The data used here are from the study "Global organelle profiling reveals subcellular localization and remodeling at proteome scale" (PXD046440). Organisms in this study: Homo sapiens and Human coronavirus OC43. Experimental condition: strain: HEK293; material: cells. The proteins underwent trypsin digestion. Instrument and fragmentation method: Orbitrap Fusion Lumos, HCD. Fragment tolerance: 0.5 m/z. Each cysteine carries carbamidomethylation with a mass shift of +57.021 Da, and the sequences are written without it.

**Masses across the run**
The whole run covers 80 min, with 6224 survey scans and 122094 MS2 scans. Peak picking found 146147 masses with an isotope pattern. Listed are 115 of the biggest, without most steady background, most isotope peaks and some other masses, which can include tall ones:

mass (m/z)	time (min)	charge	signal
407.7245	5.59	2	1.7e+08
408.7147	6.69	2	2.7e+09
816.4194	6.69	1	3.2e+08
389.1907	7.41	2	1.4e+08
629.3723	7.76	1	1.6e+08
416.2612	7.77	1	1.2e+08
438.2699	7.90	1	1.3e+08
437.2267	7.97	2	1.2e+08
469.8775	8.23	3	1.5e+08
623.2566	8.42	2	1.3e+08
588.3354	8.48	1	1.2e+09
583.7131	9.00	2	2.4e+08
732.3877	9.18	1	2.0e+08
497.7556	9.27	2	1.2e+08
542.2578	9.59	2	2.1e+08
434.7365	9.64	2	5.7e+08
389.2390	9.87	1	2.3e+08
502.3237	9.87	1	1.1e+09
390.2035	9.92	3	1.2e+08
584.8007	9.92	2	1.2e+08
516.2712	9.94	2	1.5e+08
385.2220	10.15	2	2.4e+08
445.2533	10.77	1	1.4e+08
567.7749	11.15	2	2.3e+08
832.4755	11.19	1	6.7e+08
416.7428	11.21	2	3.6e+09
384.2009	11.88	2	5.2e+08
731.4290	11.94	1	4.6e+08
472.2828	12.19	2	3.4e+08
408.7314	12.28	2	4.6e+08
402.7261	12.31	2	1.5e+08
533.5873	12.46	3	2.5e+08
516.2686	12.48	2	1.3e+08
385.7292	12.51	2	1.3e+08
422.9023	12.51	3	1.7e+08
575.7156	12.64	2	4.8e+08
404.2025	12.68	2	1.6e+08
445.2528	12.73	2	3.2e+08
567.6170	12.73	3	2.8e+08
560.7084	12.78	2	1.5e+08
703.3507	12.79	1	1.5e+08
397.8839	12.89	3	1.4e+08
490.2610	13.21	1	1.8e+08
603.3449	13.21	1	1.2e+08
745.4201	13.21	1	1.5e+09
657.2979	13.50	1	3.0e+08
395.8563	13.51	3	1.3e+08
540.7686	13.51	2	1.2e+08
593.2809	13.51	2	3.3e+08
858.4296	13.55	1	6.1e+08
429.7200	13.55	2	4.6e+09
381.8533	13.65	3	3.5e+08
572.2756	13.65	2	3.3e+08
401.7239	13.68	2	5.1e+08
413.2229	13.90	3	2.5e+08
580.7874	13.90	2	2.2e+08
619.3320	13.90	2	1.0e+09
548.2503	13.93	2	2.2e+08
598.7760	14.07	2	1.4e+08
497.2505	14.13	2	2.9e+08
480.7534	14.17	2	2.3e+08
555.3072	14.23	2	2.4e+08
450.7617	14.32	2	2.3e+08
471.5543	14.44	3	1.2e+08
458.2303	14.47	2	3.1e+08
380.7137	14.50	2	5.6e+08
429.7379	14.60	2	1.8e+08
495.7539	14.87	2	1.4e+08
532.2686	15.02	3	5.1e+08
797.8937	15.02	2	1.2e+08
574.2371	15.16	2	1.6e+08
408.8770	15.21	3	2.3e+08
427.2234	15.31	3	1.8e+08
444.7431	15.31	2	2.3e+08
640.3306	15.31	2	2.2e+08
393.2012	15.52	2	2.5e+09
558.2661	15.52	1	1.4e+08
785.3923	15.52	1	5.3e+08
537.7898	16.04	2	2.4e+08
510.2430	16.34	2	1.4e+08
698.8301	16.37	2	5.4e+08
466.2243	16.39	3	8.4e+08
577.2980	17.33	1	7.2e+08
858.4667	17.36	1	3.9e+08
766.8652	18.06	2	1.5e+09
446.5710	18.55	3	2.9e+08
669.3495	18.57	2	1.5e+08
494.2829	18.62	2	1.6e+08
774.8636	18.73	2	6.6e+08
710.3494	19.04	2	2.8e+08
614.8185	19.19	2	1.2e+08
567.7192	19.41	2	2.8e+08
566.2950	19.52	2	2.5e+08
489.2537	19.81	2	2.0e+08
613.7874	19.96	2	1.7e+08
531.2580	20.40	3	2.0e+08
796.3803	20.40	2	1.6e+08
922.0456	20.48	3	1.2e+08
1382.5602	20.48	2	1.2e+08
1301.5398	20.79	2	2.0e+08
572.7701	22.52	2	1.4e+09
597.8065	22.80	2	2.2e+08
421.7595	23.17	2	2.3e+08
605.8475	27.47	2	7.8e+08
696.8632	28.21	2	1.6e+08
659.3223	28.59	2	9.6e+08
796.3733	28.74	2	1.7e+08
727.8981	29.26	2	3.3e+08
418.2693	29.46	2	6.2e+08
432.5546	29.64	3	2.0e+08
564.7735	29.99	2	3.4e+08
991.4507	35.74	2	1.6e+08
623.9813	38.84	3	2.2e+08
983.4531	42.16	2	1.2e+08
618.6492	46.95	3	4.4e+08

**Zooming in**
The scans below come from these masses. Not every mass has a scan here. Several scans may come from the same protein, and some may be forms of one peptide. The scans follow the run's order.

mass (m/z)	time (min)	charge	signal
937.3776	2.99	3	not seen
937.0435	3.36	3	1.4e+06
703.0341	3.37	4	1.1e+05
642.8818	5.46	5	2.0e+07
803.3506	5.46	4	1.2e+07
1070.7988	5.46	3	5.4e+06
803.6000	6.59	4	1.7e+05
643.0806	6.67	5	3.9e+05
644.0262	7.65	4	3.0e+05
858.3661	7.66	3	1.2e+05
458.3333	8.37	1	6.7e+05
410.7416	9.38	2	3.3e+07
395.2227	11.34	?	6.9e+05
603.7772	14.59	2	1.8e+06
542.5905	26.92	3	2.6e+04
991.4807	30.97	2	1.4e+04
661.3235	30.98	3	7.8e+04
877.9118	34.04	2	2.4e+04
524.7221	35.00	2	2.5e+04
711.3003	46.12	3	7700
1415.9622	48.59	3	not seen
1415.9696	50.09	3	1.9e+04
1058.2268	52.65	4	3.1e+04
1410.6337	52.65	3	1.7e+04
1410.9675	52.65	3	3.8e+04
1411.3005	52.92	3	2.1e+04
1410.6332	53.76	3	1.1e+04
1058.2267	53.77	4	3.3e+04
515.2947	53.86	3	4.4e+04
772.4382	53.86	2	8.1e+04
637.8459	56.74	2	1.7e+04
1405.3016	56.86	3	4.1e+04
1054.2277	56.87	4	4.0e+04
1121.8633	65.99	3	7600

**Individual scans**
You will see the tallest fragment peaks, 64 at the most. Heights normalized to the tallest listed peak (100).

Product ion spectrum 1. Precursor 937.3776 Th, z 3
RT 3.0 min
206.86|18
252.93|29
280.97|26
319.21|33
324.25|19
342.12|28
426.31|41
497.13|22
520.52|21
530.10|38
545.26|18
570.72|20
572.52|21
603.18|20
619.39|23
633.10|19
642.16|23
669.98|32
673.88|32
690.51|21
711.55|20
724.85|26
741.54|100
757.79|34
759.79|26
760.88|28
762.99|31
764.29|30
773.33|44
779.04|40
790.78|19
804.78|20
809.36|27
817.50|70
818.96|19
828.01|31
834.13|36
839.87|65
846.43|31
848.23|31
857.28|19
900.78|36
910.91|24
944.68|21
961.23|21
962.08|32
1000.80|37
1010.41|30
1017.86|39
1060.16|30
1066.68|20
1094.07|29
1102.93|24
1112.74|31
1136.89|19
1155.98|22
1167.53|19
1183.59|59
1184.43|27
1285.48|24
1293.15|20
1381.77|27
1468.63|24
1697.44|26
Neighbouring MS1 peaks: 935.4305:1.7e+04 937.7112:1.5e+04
Best candidate: GSGGGQGSNGQGSSSHSSGGNQCSGEGQGSR at M+1
Confidence in the match: moderate, 70%
Annotated peaks:
  252.93 y5++
  319.21 y3
  603.18 b15++
  633.10 y6
  690.51 y7
  741.54 y23+++
  846.43 y17++
  962.08 y20++
  1102.93 y23-NH3++ or y23-H2O++
  1183.59 y25++

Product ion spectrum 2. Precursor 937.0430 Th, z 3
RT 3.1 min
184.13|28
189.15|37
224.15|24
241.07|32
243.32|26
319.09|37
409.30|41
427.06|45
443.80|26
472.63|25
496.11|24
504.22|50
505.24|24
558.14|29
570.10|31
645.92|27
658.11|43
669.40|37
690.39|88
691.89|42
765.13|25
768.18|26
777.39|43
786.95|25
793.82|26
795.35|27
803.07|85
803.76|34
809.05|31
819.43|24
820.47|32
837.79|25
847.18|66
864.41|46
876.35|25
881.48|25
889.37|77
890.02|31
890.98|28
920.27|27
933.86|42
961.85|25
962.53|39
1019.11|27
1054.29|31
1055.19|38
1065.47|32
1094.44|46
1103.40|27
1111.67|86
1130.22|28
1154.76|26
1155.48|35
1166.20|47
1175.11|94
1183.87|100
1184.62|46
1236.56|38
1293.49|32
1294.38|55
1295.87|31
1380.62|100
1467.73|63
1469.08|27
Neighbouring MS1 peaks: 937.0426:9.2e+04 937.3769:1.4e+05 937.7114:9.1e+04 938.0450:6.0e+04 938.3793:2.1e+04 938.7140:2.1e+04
Best candidate: GSGGGQGSNGQGSSSHSSGGNQCSGEGQGSR
Confidence in the match: very high, 99%
Annotated peaks:
  184.13 b3-H2O
  224.15 y4++
  319.09 y3
  504.22 y5
  690.39 y7
  777.39 y8
  793.82 y16-H2O++
  803.07 y16++
  890.02 y18++
  933.86 y19++
  961.85 y20++
  1054.29 y22++
  1065.47 y10
  1111.67 y23++
  1183.87 y25++
  1236.56 y12
  1293.49 y13
  1380.62 y14
  1467.73 y15

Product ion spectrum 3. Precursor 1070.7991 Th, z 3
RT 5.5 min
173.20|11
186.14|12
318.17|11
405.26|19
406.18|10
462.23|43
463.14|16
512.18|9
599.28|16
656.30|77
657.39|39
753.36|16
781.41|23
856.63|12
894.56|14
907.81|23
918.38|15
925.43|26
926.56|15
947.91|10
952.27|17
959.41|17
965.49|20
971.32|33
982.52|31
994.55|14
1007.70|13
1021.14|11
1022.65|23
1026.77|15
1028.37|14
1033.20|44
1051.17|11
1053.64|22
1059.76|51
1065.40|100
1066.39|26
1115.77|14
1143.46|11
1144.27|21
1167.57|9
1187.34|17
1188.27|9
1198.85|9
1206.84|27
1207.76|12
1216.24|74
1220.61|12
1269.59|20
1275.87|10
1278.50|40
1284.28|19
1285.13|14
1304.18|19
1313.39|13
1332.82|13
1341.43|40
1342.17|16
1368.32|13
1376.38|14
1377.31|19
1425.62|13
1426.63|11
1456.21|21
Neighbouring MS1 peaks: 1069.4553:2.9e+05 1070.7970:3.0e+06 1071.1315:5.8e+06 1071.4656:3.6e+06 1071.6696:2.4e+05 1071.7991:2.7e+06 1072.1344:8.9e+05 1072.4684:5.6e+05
Best candidate: DGQGTAGGHGSGGGQRPGGGHGSGGGQGPGDGHGSGGGK
Confidence in the match: very high, 99%
Annotated peaks:
  173.20 b2
  186.14 y2-H2O
  318.17 y4
  405.26 y5
  462.23 y6
  463.14 y6 13C
  512.18 b6-H2O
  599.28 y7
  656.30 y8
  657.39 y8 13C
  753.36 y9-H2O or a9
  781.41 b9
  856.63 y31+++
  894.56 y33+++
  918.38 y34+++
  925.43 y11 or b11
  982.52 y12
  1022.65 b25++
  1051.17 b26++
  1143.46 b28++ or y28++
  1167.57 y14
  1187.34 y29++
  1220.61 b30++
  1278.50 b31++
  1284.28 y31++
  1341.43 y33++
  1425.62 y18
  1426.63 y18 13C

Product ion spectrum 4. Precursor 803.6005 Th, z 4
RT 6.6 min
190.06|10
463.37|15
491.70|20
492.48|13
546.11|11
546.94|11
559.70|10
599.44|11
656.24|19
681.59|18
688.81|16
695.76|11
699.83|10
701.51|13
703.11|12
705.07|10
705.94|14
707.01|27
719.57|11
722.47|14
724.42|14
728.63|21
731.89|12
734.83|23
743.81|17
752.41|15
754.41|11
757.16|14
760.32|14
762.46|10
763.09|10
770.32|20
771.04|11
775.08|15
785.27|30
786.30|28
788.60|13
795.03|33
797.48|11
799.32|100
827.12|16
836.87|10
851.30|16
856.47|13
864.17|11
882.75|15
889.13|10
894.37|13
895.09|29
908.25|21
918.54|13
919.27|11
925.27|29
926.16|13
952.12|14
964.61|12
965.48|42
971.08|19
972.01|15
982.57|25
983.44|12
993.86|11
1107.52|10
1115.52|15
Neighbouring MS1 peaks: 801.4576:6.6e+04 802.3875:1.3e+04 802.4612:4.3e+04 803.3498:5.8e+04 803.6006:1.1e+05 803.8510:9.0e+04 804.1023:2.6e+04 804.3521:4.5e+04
Best candidate: DGQGTAGGHGSGGGQRPGGGHGSGGGQGPGDGHGSGGGK at M+1
Confidence in the match: moderate, 75%
Lower-ranked matches: DGQ(+0.98)GTAGGHGSGGGQRPGGGHGSGGGQGPGDGHGSGGGK - very low, 5%
Annotated peaks under the best match:
  463.37 b11++ or y11++
  491.70 b12++ or y12++
  656.24 y8
  743.81 y27+++ or b27+++
  795.03 b29+++
  908.25 b11-NH3 or y11-NH3
  925.27 y11 or b11
  965.48 b23++
  982.57 y12 or b12
  993.86 y24++ or b24++

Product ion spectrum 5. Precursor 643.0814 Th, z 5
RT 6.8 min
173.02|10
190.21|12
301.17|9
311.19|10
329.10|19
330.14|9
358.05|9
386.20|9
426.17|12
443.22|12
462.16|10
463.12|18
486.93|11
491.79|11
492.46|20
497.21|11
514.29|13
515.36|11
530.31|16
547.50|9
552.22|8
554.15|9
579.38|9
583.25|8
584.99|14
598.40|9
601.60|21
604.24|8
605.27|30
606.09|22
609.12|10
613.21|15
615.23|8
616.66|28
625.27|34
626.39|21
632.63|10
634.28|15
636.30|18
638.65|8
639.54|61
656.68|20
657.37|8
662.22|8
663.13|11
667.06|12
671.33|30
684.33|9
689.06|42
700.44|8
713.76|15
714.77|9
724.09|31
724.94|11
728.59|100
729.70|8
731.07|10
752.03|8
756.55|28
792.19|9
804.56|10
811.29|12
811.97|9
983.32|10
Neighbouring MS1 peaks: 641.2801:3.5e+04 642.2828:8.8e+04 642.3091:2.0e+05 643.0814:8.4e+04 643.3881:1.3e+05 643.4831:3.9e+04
Best candidate: DGQGTAGGHGSGGGQRPGGGHGSGGGQGPGDGHGSGGGK at M+1
Confidence in the match: moderate, 75%
Lower-ranked matches: DGQGTAGGHGSGGGQRPGGGHGSGGGQ(+0.98)GPGDGHGSGGGK - very low, 10%
Annotated peaks under the best match:
  173.02 b2
  301.17 b3 or y4-NH3
  358.05 b4
  462.16 y6
  491.79 b12++ or y12++
  530.31 b6
  639.54 parent-H2O^5
  663.13 y24+++ or b24+++

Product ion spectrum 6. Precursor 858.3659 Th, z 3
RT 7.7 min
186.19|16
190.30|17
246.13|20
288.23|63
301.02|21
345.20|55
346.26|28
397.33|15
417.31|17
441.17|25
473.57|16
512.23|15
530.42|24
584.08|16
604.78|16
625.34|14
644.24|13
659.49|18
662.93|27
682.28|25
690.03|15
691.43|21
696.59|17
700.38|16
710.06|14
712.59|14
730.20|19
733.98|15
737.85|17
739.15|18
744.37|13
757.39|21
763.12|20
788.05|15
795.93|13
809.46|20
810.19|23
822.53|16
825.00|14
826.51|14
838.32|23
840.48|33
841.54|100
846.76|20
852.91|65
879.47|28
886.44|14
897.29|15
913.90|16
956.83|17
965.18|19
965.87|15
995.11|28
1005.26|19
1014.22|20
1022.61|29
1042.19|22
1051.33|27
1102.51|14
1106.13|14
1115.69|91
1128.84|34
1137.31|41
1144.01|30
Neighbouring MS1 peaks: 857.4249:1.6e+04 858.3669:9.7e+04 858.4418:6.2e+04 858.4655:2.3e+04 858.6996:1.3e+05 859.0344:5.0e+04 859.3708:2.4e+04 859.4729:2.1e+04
Best candidate: DGQGTAGGHGSGGGQRPGGGHGSGGGQGPGD
Confidence in the match: high, 90%
Annotated peaks:
  288.23 y3
  301.02 b3
  345.20 y4
  441.17 b5-H2O
  530.42 y6 or b6
  825.00 y20++ or b20++
  838.32 b10
  897.29 y22++
  965.87 y23++ or b23++
  1042.19 b26-H2O++
  1051.33 b26++
  1137.31 y28++

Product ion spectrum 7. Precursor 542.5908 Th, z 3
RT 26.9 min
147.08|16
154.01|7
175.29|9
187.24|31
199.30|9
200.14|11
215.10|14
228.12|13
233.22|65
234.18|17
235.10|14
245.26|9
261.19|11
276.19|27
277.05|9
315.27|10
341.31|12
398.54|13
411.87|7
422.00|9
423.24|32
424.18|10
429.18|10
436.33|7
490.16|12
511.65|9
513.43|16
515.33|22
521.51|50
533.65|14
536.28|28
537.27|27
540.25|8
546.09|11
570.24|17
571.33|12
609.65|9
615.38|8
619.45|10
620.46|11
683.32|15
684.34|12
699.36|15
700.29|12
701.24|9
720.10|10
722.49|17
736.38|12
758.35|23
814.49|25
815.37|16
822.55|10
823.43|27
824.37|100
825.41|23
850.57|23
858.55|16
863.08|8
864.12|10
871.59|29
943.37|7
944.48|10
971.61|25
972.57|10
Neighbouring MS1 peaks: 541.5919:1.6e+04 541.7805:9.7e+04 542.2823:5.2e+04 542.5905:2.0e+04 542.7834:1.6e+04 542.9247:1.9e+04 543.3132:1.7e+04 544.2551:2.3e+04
Best candidate: RAIGDGEDEM(+15.99)LFTR
Confidence in the match: very high, 99%
Annotated peaks:
  228.12 b2
  276.19 y2
  341.31 b3 or b7-H2O++
  423.24 y3
  424.18 y3 13C
  513.43 b5
  536.28 y4
  546.09 b10++
  570.24 b6
  683.32 y5
  699.36 b7
  943.37 b9

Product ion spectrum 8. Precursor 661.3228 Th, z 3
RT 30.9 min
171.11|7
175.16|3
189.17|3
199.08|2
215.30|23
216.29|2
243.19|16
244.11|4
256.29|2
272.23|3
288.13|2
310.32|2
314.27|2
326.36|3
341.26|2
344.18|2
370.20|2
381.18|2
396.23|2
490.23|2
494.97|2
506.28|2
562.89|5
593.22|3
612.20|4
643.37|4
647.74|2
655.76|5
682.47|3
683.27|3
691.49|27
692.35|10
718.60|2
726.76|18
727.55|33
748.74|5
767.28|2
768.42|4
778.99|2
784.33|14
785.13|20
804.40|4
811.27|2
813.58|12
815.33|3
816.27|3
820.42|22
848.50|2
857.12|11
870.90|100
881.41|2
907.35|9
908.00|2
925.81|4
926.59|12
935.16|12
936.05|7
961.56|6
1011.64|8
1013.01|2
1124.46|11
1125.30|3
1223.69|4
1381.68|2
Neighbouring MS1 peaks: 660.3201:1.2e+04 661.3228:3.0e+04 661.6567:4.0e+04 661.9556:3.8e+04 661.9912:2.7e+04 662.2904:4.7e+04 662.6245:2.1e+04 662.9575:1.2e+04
Best candidate: LETADAPARLEYYENAR
Confidence in the match: very high, 99%
Annotated peaks:
  175.16 y1
  215.30 a2
  243.19 b2
  344.18 b3
  682.47 y11-H2O++
  691.49 y11++
  726.76 y12++
  784.33 y13++
  815.33 y6
  870.90 y15++
  907.35 b9-H2O
  935.16 y16++
  1381.68 y11

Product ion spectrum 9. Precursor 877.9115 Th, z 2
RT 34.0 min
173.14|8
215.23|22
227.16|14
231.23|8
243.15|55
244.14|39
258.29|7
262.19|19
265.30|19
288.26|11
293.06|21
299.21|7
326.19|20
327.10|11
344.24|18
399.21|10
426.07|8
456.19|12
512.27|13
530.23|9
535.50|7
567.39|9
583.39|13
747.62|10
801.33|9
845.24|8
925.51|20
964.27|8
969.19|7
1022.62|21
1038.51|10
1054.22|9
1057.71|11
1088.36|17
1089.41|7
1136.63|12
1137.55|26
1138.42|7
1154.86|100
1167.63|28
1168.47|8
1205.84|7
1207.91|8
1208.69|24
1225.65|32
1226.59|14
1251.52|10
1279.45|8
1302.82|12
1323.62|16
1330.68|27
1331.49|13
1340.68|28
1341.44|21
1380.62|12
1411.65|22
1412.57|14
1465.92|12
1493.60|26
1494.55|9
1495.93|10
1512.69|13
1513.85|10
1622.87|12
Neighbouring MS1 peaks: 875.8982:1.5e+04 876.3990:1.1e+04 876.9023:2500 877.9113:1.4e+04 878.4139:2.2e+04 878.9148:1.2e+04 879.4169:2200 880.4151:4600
Best candidate: LETADAPARLEYYEN
Confidence in the match: very high, 99%
Annotated peaks:
  215.23 a2
  243.15 b2
  262.19 y2
  326.19 b3-H2O
  344.24 b3
  512.27 b5-H2O
  530.23 b5
  583.39 b6-H2O
  925.51 b9
  1038.51 b10
  1136.63 y9-H2O
  1137.55 y9-NH3
  1138.42 y9-NH3 13C
  1167.63 b11
  1168.47 b11 13C
  1208.69 y10-NH3
  1225.65 y10
  1226.59 y10 13C
  1323.62 y11-NH3
  1330.68 b12
  1331.49 b12 13C
  1340.68 y11
  1411.65 y12
  1412.57 y12 13C
  1512.69 y13
  1513.85 y13 13C
  1622.87 b14

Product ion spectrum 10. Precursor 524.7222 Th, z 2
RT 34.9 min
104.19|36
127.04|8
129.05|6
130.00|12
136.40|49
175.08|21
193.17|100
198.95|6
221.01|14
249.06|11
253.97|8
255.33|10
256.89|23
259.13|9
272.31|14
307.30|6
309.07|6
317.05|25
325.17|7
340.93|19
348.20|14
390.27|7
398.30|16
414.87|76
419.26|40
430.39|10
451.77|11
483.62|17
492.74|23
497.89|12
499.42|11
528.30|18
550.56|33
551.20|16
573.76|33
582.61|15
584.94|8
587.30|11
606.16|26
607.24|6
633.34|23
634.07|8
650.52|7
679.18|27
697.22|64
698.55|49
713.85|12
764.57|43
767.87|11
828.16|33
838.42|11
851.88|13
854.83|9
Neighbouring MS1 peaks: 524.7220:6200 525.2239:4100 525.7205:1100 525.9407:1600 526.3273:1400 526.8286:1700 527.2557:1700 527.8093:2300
Best candidate: GYMM(+15.99)MFPR
Confidence in the match: high, 95%
Annotated peaks:
  104.19 imm. M
  136.40 imm. Y
  175.08 y1
  193.17 a2
  221.01 b2
  272.31 y2
  414.87 y6++
  419.26 y3
  550.56 y4
  697.22 y5
  828.16 y6

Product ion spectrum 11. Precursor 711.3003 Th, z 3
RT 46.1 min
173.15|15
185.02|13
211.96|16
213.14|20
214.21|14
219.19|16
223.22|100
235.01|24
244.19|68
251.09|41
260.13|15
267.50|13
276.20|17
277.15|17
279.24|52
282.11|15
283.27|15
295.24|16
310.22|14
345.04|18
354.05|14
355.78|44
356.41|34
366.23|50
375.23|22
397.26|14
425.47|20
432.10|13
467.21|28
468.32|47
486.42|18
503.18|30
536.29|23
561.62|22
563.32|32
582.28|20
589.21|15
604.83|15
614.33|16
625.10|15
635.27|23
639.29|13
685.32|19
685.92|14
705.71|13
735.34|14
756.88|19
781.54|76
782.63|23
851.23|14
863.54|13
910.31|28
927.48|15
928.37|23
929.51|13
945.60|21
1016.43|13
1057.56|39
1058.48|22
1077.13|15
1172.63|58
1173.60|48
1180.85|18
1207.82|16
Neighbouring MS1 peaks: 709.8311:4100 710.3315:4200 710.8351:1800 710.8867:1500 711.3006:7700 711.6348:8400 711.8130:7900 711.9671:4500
Best candidate: DNDSESDYMFM(+15.99)APGAGAIPK
Confidence in the match: moderate, 80%
Lower-ranked matches: DNDSESDYM(+15.99)FMAPGAGAIPK - very low, 15%
Annotated peaks under the best match:
  213.14 b2-NH3
  244.19 y2
  345.04 b3
  355.78 y8++
  432.10 b4
  468.32 y5-NH3
  685.32 y13++
  705.71 parent-H2O+++
  735.34 a7
  781.54 y9
  782.63 y9 13C
  851.23 y16++
  928.37 y10
  929.51 y10 13C
  1057.56 b9
  1058.48 b9 13C

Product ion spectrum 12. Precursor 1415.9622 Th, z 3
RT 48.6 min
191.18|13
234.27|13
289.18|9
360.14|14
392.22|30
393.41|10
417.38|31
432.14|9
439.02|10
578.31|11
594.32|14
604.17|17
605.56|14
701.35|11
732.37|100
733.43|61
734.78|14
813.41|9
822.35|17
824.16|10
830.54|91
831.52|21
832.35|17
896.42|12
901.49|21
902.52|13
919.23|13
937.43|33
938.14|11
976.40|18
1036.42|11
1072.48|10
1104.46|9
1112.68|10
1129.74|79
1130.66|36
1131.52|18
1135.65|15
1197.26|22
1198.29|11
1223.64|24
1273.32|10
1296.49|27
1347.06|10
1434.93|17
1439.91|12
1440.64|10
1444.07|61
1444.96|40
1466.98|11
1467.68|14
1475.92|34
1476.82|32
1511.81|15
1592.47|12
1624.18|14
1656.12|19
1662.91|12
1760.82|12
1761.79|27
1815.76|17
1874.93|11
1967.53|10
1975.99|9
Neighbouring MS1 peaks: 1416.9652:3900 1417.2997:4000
Best candidate: AFDEDEDDPYVPM(+15.99)RPGVATPLVSSSDYM(+15.99)PMAPQNVSASK
Confidence in the match: high, 90%
Annotated peaks:
  191.18 a2
  234.27 y2
  392.22 y4
  393.41 y4 13C
  578.31 b5
  605.56 y6
  813.41 y8-NH3
  822.35 b7
  830.54 y8
  831.52 y8 13C
  901.49 y9
  902.52 y9 13C
  919.23 b8-H2O
  937.43 b8
  1129.74 y11
  1130.66 y11 13C
  1197.26 b10
  1198.29 b10 13C
  1223.64 y34+++
  1296.49 b11
  1347.06 b25++
  1439.91 y13
  1466.98 y28-H2O++
  1475.92 y28++
  1815.76 y17

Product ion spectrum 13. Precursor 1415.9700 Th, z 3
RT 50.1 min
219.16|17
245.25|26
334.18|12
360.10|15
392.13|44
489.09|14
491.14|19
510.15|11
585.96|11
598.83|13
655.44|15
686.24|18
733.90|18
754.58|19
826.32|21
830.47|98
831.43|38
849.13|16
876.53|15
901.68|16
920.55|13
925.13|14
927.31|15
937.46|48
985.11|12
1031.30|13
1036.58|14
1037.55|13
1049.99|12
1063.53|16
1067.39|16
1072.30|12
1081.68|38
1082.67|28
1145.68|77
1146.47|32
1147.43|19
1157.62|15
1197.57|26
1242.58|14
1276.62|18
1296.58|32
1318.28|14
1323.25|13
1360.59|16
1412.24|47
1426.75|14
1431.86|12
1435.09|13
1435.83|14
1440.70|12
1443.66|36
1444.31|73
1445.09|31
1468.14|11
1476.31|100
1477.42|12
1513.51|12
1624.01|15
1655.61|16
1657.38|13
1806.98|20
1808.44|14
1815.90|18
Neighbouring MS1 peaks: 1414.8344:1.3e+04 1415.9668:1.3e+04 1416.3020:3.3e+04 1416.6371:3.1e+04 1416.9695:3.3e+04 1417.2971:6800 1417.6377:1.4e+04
Same precursor as scan 12, but 2 min later. A modification may sit on another residue here, which would move the fragments between the two sites. Shared peaks include that scan's b8, b10, b11, y4, y8, y9 and y17.
Best candidate: AFDEDEDDPYVPM(+15.99)RPGVATPLVSSSDYMPM(+15.99)APQNVSASK
Confidence in the match: moderate, 80%
Lower-ranked matches: AFDEDEDDPYVPMRPGVATPLVSSSDYM(+15.99)PM(+15.99)APQNVSASK - very low, 5%
Annotated peaks under the best match:
  219.16 b2
  334.18 b3
  392.13 y4
  491.14 y5
  830.47 y8
  831.43 y8 13C
  849.13 b14++
  901.68 y9
  937.46 b8
  1145.68 y11
  1157.62 b21-H2O++
  1197.57 b10
  1276.62 y12
  1296.58 b11
  1655.61 y31++
  1815.90 y17

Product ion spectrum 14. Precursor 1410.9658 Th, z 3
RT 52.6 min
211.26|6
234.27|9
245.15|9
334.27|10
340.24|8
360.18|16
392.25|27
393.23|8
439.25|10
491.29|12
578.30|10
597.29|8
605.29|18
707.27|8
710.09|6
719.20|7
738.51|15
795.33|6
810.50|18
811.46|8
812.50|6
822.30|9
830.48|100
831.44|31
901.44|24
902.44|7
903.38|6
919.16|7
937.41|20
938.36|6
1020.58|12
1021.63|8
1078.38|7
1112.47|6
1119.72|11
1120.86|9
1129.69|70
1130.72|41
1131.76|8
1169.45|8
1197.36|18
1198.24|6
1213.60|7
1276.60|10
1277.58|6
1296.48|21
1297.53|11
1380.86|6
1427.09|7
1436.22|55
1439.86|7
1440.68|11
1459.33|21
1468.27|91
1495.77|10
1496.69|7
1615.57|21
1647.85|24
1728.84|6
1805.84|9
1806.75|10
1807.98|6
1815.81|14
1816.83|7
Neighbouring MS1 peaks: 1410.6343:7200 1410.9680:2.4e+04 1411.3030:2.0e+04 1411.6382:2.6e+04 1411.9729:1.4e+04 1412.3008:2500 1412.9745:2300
Best candidate: AFDEDEDDPYVPMR(+0.98)PGVATPLVSSSDYM(+15.99)PMAPQNVSASK
Confidence in the match: very low, 35%
Lower-ranked matches: AFDEDEDDPYVPMRPGVATPLVSSSDYM(+15.99)PMAPQ(+0.98)NVSASK - very low, 5%
Annotated peaks under the best match:
  234.27 y2
  334.27 b3
  392.25 y4
  393.23 y4 13C
  491.29 y5
  578.30 b5
  605.29 y6
  707.27 b6
  822.30 b7
  830.48 y8
  831.44 y8 13C
  901.44 y9
  902.44 y9 13C
  937.41 b8
  938.36 b8 13C
  1112.47 y11-NH3
  1129.69 y11
  1130.72 y11 13C
  1169.45 a10
  1197.36 b10
  1198.24 b10 13C
  1276.60 y12
  1277.58 y12 13C
  1296.48 b11
  1297.53 b11 13C
  1439.86 y13
  1459.33 y28-H2O++
  1468.27 y28++
  1647.85 y31++
  1728.84 y16
  1815.81 y17
  1816.83 y17 13C

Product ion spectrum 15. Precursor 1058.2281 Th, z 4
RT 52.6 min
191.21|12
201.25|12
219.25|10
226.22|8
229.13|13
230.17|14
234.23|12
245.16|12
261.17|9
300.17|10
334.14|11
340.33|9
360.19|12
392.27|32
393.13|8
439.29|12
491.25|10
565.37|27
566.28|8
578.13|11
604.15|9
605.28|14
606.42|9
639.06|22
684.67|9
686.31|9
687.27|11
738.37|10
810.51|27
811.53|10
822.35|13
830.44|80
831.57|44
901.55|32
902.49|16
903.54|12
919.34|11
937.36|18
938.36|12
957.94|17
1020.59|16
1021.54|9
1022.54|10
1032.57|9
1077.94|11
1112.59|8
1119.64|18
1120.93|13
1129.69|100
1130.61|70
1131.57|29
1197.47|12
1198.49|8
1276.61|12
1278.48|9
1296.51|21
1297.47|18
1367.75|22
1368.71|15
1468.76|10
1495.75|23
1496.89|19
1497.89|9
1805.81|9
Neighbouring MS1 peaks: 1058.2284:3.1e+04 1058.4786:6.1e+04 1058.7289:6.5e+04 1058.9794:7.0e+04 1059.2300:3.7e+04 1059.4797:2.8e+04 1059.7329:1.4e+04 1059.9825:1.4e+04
Relative to scan 12, the neutral mass is about 15.98 Da lighter. Recurring here: that scan's b10, b11, y2, y4, y6, y8, y9 and y11.
Best candidate: AFDEDEDDPYVPMRPGVATPLVSSSDYM(+15.99)PMAPQNVSASK
Confidence in the match: high, 90%
Lower-ranked matches: AFDEDEDDPYVPM(+15.99)RPGVATPLVSSSDYMPMAPQNVSASK - very low, 10%
Annotated peaks under the best match:
  191.21 a2
  201.25 b2-H2O
  219.25 b2
  234.23 y2
  334.14 b3
  392.27 y4
  393.13 y4 13C
  491.25 y5
  565.37 y11++
  578.13 b5
  605.28 y6
  639.06 y12++
  822.35 b7
  830.44 y8
  831.57 y8 13C
  901.55 y9
  902.49 y9 13C
  919.34 b8-H2O
  937.36 b8
  938.36 b8 13C
  957.94 y18++
  1032.57 y10
  1112.59 y11-NH3
  1129.69 y11
  1130.61 y11 13C
  1197.47 b10
  1198.49 b10 13C
  1276.61 y12
  1278.48 b11-H2O
  1296.51 b11
  1297.47 b11 13C
  1468.76 b27-H2O++

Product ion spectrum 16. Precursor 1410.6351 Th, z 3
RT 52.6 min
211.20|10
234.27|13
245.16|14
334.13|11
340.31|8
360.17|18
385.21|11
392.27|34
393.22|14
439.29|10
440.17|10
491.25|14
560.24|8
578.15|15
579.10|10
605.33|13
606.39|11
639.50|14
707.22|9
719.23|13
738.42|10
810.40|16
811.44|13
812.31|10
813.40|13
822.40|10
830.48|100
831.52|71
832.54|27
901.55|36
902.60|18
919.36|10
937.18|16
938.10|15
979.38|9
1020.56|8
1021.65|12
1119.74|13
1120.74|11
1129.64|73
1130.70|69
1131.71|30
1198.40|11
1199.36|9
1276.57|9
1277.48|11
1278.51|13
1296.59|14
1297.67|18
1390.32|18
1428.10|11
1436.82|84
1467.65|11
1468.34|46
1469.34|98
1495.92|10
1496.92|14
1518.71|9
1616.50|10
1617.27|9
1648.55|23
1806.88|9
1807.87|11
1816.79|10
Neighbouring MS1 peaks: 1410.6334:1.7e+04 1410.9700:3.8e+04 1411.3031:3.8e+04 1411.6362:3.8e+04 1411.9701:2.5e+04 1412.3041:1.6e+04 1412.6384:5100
The same neutral mass as scan 15, at another charge and at about the same time. Shared peaks include that scan's y2, y4, y5, y6, y8, y9, y11 and y12.
Best candidate: AFDEDEDDPYVPMRPGVATPLVSSSDYM(+15.99)PMAPQNVSASK
Confidence in the match: high, 85%
Annotated peaks:
  234.27 y2
  334.13 b3
  392.27 y4
  491.25 y5
  560.24 b5-H2O
  578.15 b5
  605.33 y6
  707.22 b6
  822.40 b7
  830.48 y8
  901.55 y9
  902.60 y9 13C
  919.36 b8-H2O
  1129.64 y11
  1276.57 y12
  1278.51 b11-H2O
  1296.59 b11
  1467.65 y28++
  1816.79 b16-H2O

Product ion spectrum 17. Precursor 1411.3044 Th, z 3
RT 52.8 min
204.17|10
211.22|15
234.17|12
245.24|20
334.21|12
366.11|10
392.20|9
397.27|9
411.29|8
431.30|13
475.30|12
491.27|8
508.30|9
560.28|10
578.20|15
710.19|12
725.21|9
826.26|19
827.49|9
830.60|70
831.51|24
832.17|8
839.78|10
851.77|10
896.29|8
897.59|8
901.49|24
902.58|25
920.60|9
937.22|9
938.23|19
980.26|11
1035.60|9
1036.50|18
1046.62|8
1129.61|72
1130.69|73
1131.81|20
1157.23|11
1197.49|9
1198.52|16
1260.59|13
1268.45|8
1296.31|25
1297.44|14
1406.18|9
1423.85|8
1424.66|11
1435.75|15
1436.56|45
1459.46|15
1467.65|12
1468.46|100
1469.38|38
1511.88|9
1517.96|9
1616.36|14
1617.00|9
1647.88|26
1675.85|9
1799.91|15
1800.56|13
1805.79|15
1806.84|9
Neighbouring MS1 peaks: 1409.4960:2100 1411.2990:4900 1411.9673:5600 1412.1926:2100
Best candidate: AFDEDEDDPYVPM(+15.99)RPGVATPLVSSSDYMPMAPQNVSASK at M+2
Confidence in the match: moderate, 80%
Lower-ranked matches: AFDEDEDDPYVPM(+15.99)RPGVATPLVSSSDYMPMAPQN(+0.98)VSASK at M+1 - very low, 5%
Annotated peaks under the best match:
  234.17 y2
  334.21 b3
  392.20 y4
  491.27 y5
  560.28 b5-H2O
  578.20 b5
  830.60 y8
  831.51 y8 13C
  897.59 b15++ or y26+++
  901.49 y9
  937.22 b8
  1129.61 y11
  1197.49 b10
  1260.59 y12
  1268.45 a11
  1423.85 y13
  1467.65 y28++
  1799.91 y17

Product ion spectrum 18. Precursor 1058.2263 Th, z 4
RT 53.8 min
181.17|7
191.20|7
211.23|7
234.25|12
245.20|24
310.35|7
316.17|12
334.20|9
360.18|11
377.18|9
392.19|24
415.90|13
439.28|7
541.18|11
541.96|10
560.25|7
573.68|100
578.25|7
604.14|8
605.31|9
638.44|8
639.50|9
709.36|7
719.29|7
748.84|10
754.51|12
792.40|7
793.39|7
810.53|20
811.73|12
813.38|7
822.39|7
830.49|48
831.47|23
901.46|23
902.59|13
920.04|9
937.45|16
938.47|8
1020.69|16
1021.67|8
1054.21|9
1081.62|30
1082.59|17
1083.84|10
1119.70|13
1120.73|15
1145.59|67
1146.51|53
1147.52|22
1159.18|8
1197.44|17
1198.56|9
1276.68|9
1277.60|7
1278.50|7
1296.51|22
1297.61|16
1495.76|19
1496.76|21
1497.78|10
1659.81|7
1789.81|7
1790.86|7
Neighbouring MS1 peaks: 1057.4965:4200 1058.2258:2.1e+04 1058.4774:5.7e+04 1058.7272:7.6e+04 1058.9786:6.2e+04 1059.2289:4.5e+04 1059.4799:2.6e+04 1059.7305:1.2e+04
Same precursor as scan 15. A modification may sit on another residue here, which would move the fragments between the two sites. The peaks in common include that scan's b10, b11, y2, y4, y6, y8, y9 and y12.
Best candidate: AFDEDEDDPYVPMRPGVATPLVSSSDYMPM(+15.99)APQNVSASK
Confidence in the match: high, 90%
Annotated peaks:
  191.20 a2
  234.25 y2
  316.17 b3-H2O
  334.20 b3
  392.19 y4
  415.90 y8++
  560.25 b5-H2O
  573.68 y11++
  578.25 b5
  605.31 y6
  813.38 y8-NH3
  822.39 b7
  830.49 y8
  831.47 y8 13C
  901.46 y9
  902.59 y9 13C
  937.45 b8
  938.47 b8 13C
  1145.59 y11
  1146.51 y11 13C
  1197.44 b10
  1276.68 y12
  1277.60 y12 13C
  1278.50 b11-H2O
  1296.51 b11
  1297.61 b11 13C

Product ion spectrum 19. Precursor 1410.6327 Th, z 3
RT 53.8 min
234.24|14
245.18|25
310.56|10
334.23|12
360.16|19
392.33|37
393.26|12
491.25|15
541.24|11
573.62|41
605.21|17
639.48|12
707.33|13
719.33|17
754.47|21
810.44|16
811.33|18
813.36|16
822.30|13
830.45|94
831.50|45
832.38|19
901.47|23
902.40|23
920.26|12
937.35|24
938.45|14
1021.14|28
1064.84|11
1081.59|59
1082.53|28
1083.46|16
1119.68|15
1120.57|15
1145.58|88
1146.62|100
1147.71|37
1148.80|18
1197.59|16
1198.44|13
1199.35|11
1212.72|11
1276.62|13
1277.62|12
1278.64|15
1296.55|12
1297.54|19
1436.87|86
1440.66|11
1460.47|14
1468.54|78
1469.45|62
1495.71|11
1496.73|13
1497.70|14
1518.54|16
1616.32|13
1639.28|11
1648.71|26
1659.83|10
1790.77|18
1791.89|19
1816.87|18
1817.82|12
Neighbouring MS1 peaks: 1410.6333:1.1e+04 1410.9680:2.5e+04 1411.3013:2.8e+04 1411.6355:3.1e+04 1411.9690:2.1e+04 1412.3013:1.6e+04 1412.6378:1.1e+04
The same neutral mass as scan 18, in a different charge state and at about the same time. Shared peaks include scan 18's y2, y4, y6, y8, y9, y11, y11++ and y12.
Best candidate: AFDEDEDDPYVPMRPGVATPLVSSSDYMPM(+15.99)APQNVSASK
Confidence in the match: high, 90%
Annotated peaks:
  234.24 y2
  334.23 b3
  392.33 y4
  393.26 y4 13C
  491.25 y5
  573.62 y11++
  605.21 y6
  707.33 b6
  822.30 b7
  830.45 y8
  831.50 y8 13C
  901.47 y9
  937.35 b8
  938.45 b8 13C
  1145.58 y11
  1276.62 y12
  1277.62 y12 13C
  1296.55 b11

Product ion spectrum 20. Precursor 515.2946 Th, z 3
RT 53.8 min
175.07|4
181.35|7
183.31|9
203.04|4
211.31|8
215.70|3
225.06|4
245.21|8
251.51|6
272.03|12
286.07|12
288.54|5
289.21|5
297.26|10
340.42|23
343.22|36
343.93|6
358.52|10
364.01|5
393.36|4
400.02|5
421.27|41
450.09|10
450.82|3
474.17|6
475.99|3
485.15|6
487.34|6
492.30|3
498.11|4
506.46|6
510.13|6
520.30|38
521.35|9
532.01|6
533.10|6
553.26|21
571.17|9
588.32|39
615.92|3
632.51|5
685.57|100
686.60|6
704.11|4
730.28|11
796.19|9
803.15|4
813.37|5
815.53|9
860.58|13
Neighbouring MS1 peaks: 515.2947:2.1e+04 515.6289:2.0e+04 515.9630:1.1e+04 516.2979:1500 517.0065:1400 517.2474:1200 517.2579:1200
Best candidate: HLGLVPLEPGGWLR
Confidence in the match: very high, 99%
Annotated peaks:
  175.07 y1
  211.31 b4++
  343.22 y6++
  421.27 b4
  474.17 y3
  520.30 b5
  521.35 b5 13C
  553.26 y10-H2O++
  571.17 y5-NH3
  588.32 y5
  685.57 b13++ or y6
  704.11 y13++
  730.28 b7

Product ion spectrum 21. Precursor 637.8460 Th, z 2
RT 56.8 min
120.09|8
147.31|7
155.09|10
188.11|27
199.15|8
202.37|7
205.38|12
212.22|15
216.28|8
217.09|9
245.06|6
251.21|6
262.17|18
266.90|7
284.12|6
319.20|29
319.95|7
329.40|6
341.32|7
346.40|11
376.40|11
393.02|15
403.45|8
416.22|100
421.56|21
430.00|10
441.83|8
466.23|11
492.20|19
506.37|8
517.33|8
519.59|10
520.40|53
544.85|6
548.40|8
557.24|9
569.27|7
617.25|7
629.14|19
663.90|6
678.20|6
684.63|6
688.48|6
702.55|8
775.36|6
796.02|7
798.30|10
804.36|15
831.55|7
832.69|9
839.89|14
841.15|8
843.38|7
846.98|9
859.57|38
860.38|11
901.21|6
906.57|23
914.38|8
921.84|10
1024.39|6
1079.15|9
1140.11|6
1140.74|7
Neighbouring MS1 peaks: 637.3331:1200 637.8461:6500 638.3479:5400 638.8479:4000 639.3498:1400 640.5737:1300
Best candidate: HLGLVPLEPGGW
Confidence in the match: very high, 99%
Annotated peaks:
  188.11 y1-NH3
  251.21 b2
  262.17 y2
  319.20 y3
  403.45 b4-H2O
  416.22 y4
  520.40 b5
  629.14 parent-H2O++
  702.55 a7
  831.55 a8
  859.57 b8
  860.38 b8 13C

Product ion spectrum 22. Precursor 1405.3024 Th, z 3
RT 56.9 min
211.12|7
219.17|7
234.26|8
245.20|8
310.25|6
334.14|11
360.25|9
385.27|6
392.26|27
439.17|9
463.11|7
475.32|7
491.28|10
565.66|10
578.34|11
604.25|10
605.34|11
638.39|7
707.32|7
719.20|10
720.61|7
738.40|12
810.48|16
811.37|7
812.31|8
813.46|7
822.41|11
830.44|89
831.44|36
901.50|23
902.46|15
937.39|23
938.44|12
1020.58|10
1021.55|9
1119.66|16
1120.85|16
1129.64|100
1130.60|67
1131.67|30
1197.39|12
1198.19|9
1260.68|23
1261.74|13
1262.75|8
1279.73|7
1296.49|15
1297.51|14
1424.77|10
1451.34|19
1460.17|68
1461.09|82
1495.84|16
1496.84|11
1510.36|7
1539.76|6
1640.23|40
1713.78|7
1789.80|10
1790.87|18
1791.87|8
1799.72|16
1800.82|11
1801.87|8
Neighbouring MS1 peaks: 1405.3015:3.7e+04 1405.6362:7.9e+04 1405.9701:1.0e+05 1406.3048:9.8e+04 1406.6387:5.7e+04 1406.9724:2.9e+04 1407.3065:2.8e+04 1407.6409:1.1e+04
Compared with scan 18, the neutral mass is about 15.99 Da lighter. Recurring here: that scan's b8, b10, b11, y2, y4, y6, y8 and y9. Shifted by that mass: scan 18's y11 to 1129.64, y12 to 1260.68.
Best candidate: AFDEDEDDPYVPMRPGVATPLVSSSDYMPMAPQNVSASK
Confidence in the match: very high, 99%
Annotated peaks:
  219.17 b2
  234.26 y2
  334.14 b3
  392.26 y4
  463.11 b4
  491.28 y5
  578.34 b5
  605.34 y6
  707.32 b6
  812.31 y8-H2O
  822.41 b7
  830.44 y8
  831.44 y8 13C
  901.50 y9
  902.46 y9 13C
  937.39 b8
  938.44 b8 13C
  1129.64 y11
  1130.60 y11 13C
  1197.39 b10
  1198.19 b10 13C
  1260.68 y12
  1261.74 y12 13C
  1296.49 b11
  1297.51 b11 13C
  1460.17 y28++
  1799.72 y17
  1800.82 y17 13C

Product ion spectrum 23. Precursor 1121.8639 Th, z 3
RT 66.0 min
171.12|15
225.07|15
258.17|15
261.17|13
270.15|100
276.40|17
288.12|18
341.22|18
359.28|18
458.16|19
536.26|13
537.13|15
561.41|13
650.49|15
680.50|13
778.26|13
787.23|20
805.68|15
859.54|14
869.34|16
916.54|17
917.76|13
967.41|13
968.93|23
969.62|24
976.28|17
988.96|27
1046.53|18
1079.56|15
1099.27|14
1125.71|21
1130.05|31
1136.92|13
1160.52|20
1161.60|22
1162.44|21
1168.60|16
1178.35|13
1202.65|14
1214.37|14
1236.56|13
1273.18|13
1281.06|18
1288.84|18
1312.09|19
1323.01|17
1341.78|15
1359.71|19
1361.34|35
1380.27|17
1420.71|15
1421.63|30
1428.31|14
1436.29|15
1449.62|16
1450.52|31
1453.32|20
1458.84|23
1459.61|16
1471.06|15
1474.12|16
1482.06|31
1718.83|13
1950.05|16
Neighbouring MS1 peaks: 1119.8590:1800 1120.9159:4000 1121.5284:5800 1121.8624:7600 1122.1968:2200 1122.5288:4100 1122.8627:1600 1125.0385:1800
Best candidate: STVIGPGELWM(+15.99)QVDDCVVAQNMHELFLEK at M+2
Confidence in the match: low, 60%
Lower-ranked matches: STVIGPGELWM(+15.99)Q(+0.98)VDDCVVAQNMHELFLEK at M+1 - very low, 25%
Annotated peaks under the best match:
  171.12 b2-H2O
  258.17 y2-H2O
  270.15 b3-H2O
  288.12 b3
  458.16 b5
  536.26 y4
  680.50 y11++
  859.54 y14++
  968.93 y24+++
  1046.53 y8
  1160.52 y9
  1161.60 y19++
  1359.71 y11
  1458.84 y12

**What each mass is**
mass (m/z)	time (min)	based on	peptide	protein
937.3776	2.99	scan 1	GSGGGQGSNGQGSSSHSSGGNQCSGEGQGSR at M+1 (uncertain)	IRS4, if the peptide is right
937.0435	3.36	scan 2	GSGGGQGSNGQGSSSHSSGGNQCSGEGQGSR	IRS4
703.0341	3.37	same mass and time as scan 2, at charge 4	GSGGGQGSNGQGSSSHSSGGNQCSGEGQGSR	IRS4
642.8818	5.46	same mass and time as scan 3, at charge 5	DGQGTAGGHGSGGGQRPGGGHGSGGGQGPGDGHGSGGGK	IRS4
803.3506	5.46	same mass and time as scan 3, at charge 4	DGQGTAGGHGSGGGQRPGGGHGSGGGQGPGDGHGSGGGK	IRS4
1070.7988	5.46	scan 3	DGQGTAGGHGSGGGQRPGGGHGSGGGQGPGDGHGSGGGK	IRS4
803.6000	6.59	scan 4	DGQGTAGGHGSGGGQRPGGGHGSGGGQGPGDGHGSGGGK at M+1 (modification uncertain)	IRS4
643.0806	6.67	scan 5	DGQGTAGGHGSGGGQRPGGGHGSGGGQGPGDGHGSGGGK at M+1 (uncertain)	IRS4
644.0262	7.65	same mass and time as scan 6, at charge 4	DGQGTAGGHGSGGGQRPGGGHGSGGGQGPGD	IRS4
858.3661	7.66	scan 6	DGQGTAGGHGSGGGQRPGGGHGSGGGQGPGD	IRS4
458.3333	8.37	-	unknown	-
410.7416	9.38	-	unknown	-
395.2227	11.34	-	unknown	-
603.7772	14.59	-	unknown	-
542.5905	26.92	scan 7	RAIGDGEDEM(+15.99)LFTR	IRS4
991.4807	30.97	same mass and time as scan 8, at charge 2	LETADAPARLEYYENAR	IRS4
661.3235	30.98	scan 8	LETADAPARLEYYENAR	IRS4
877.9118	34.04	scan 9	LETADAPARLEYYEN	IRS4
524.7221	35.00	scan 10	GYMM(+15.99)MFPR	IRS4
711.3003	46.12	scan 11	DNDSESDYMFM(+15.99)APGAGAIPK (site uncertain)	IRS4
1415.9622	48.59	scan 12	AFDEDEDDPYVPM(+15.99)RPGVATPLVSSSDYM(+15.99)PMAPQNVSASK	IRS4
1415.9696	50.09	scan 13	AFDEDEDDPYVPM(+15.99)RPGVATPLVSSSDYMPM(+15.99)APQNVSASK (site uncertain)	IRS4
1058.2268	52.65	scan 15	AFDEDEDDPYVPMRPGVATPLVSSSDYM(+15.99)PMAPQNVSASK (site uncertain)	IRS4
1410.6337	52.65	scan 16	AFDEDEDDPYVPMRPGVATPLVSSSDYM(+15.99)PMAPQNVSASK	IRS4
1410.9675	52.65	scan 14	AFDEDEDDPYVPMR(+0.98)PGVATPLVSSSDYM(+15.99)PMAPQNVSASK (only a guess)	IRS4, if the peptide is right
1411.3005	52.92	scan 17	AFDEDEDDPYVPM(+15.99)RPGVATPLVSSSDYMPMAPQNVSASK at M+2 (uncertain)	IRS4
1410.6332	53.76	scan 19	AFDEDEDDPYVPMRPGVATPLVSSSDYMPM(+15.99)APQNVSASK	IRS4
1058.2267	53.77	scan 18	AFDEDEDDPYVPMRPGVATPLVSSSDYMPM(+15.99)APQNVSASK	IRS4
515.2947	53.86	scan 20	HLGLVPLEPGGWLR	IRS4
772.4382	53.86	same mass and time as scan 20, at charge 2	HLGLVPLEPGGWLR	IRS4
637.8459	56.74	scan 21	HLGLVPLEPGGW	IRS4
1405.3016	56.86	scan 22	AFDEDEDDPYVPMRPGVATPLVSSSDYMPMAPQNVSASK	IRS4
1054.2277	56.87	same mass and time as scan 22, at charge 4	AFDEDEDDPYVPMRPGVATPLVSSSDYMPMAPQNVSASK	IRS4
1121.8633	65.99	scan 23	STVIGPGELWM(+15.99)QVDDCVVAQNMHELFLEK at M+2 (uncertain)	IRS4

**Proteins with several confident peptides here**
- Scans 2, 3, 4, 5, 6, 7, 8, 9, 10, 11, 12, 13, 15, 16, 17, 18, 19, 20, 21, 22 and 23: 12 peptides of Insulin receptor substrate 4 (IRS4, O14654). These scans cover residues 100-116, 299-327, 360-373, 384-397, 500-530, 548-586, 691-729, 742-749 and 772-791 of its 1257 residues. Scans 1 and 14 may belong here too.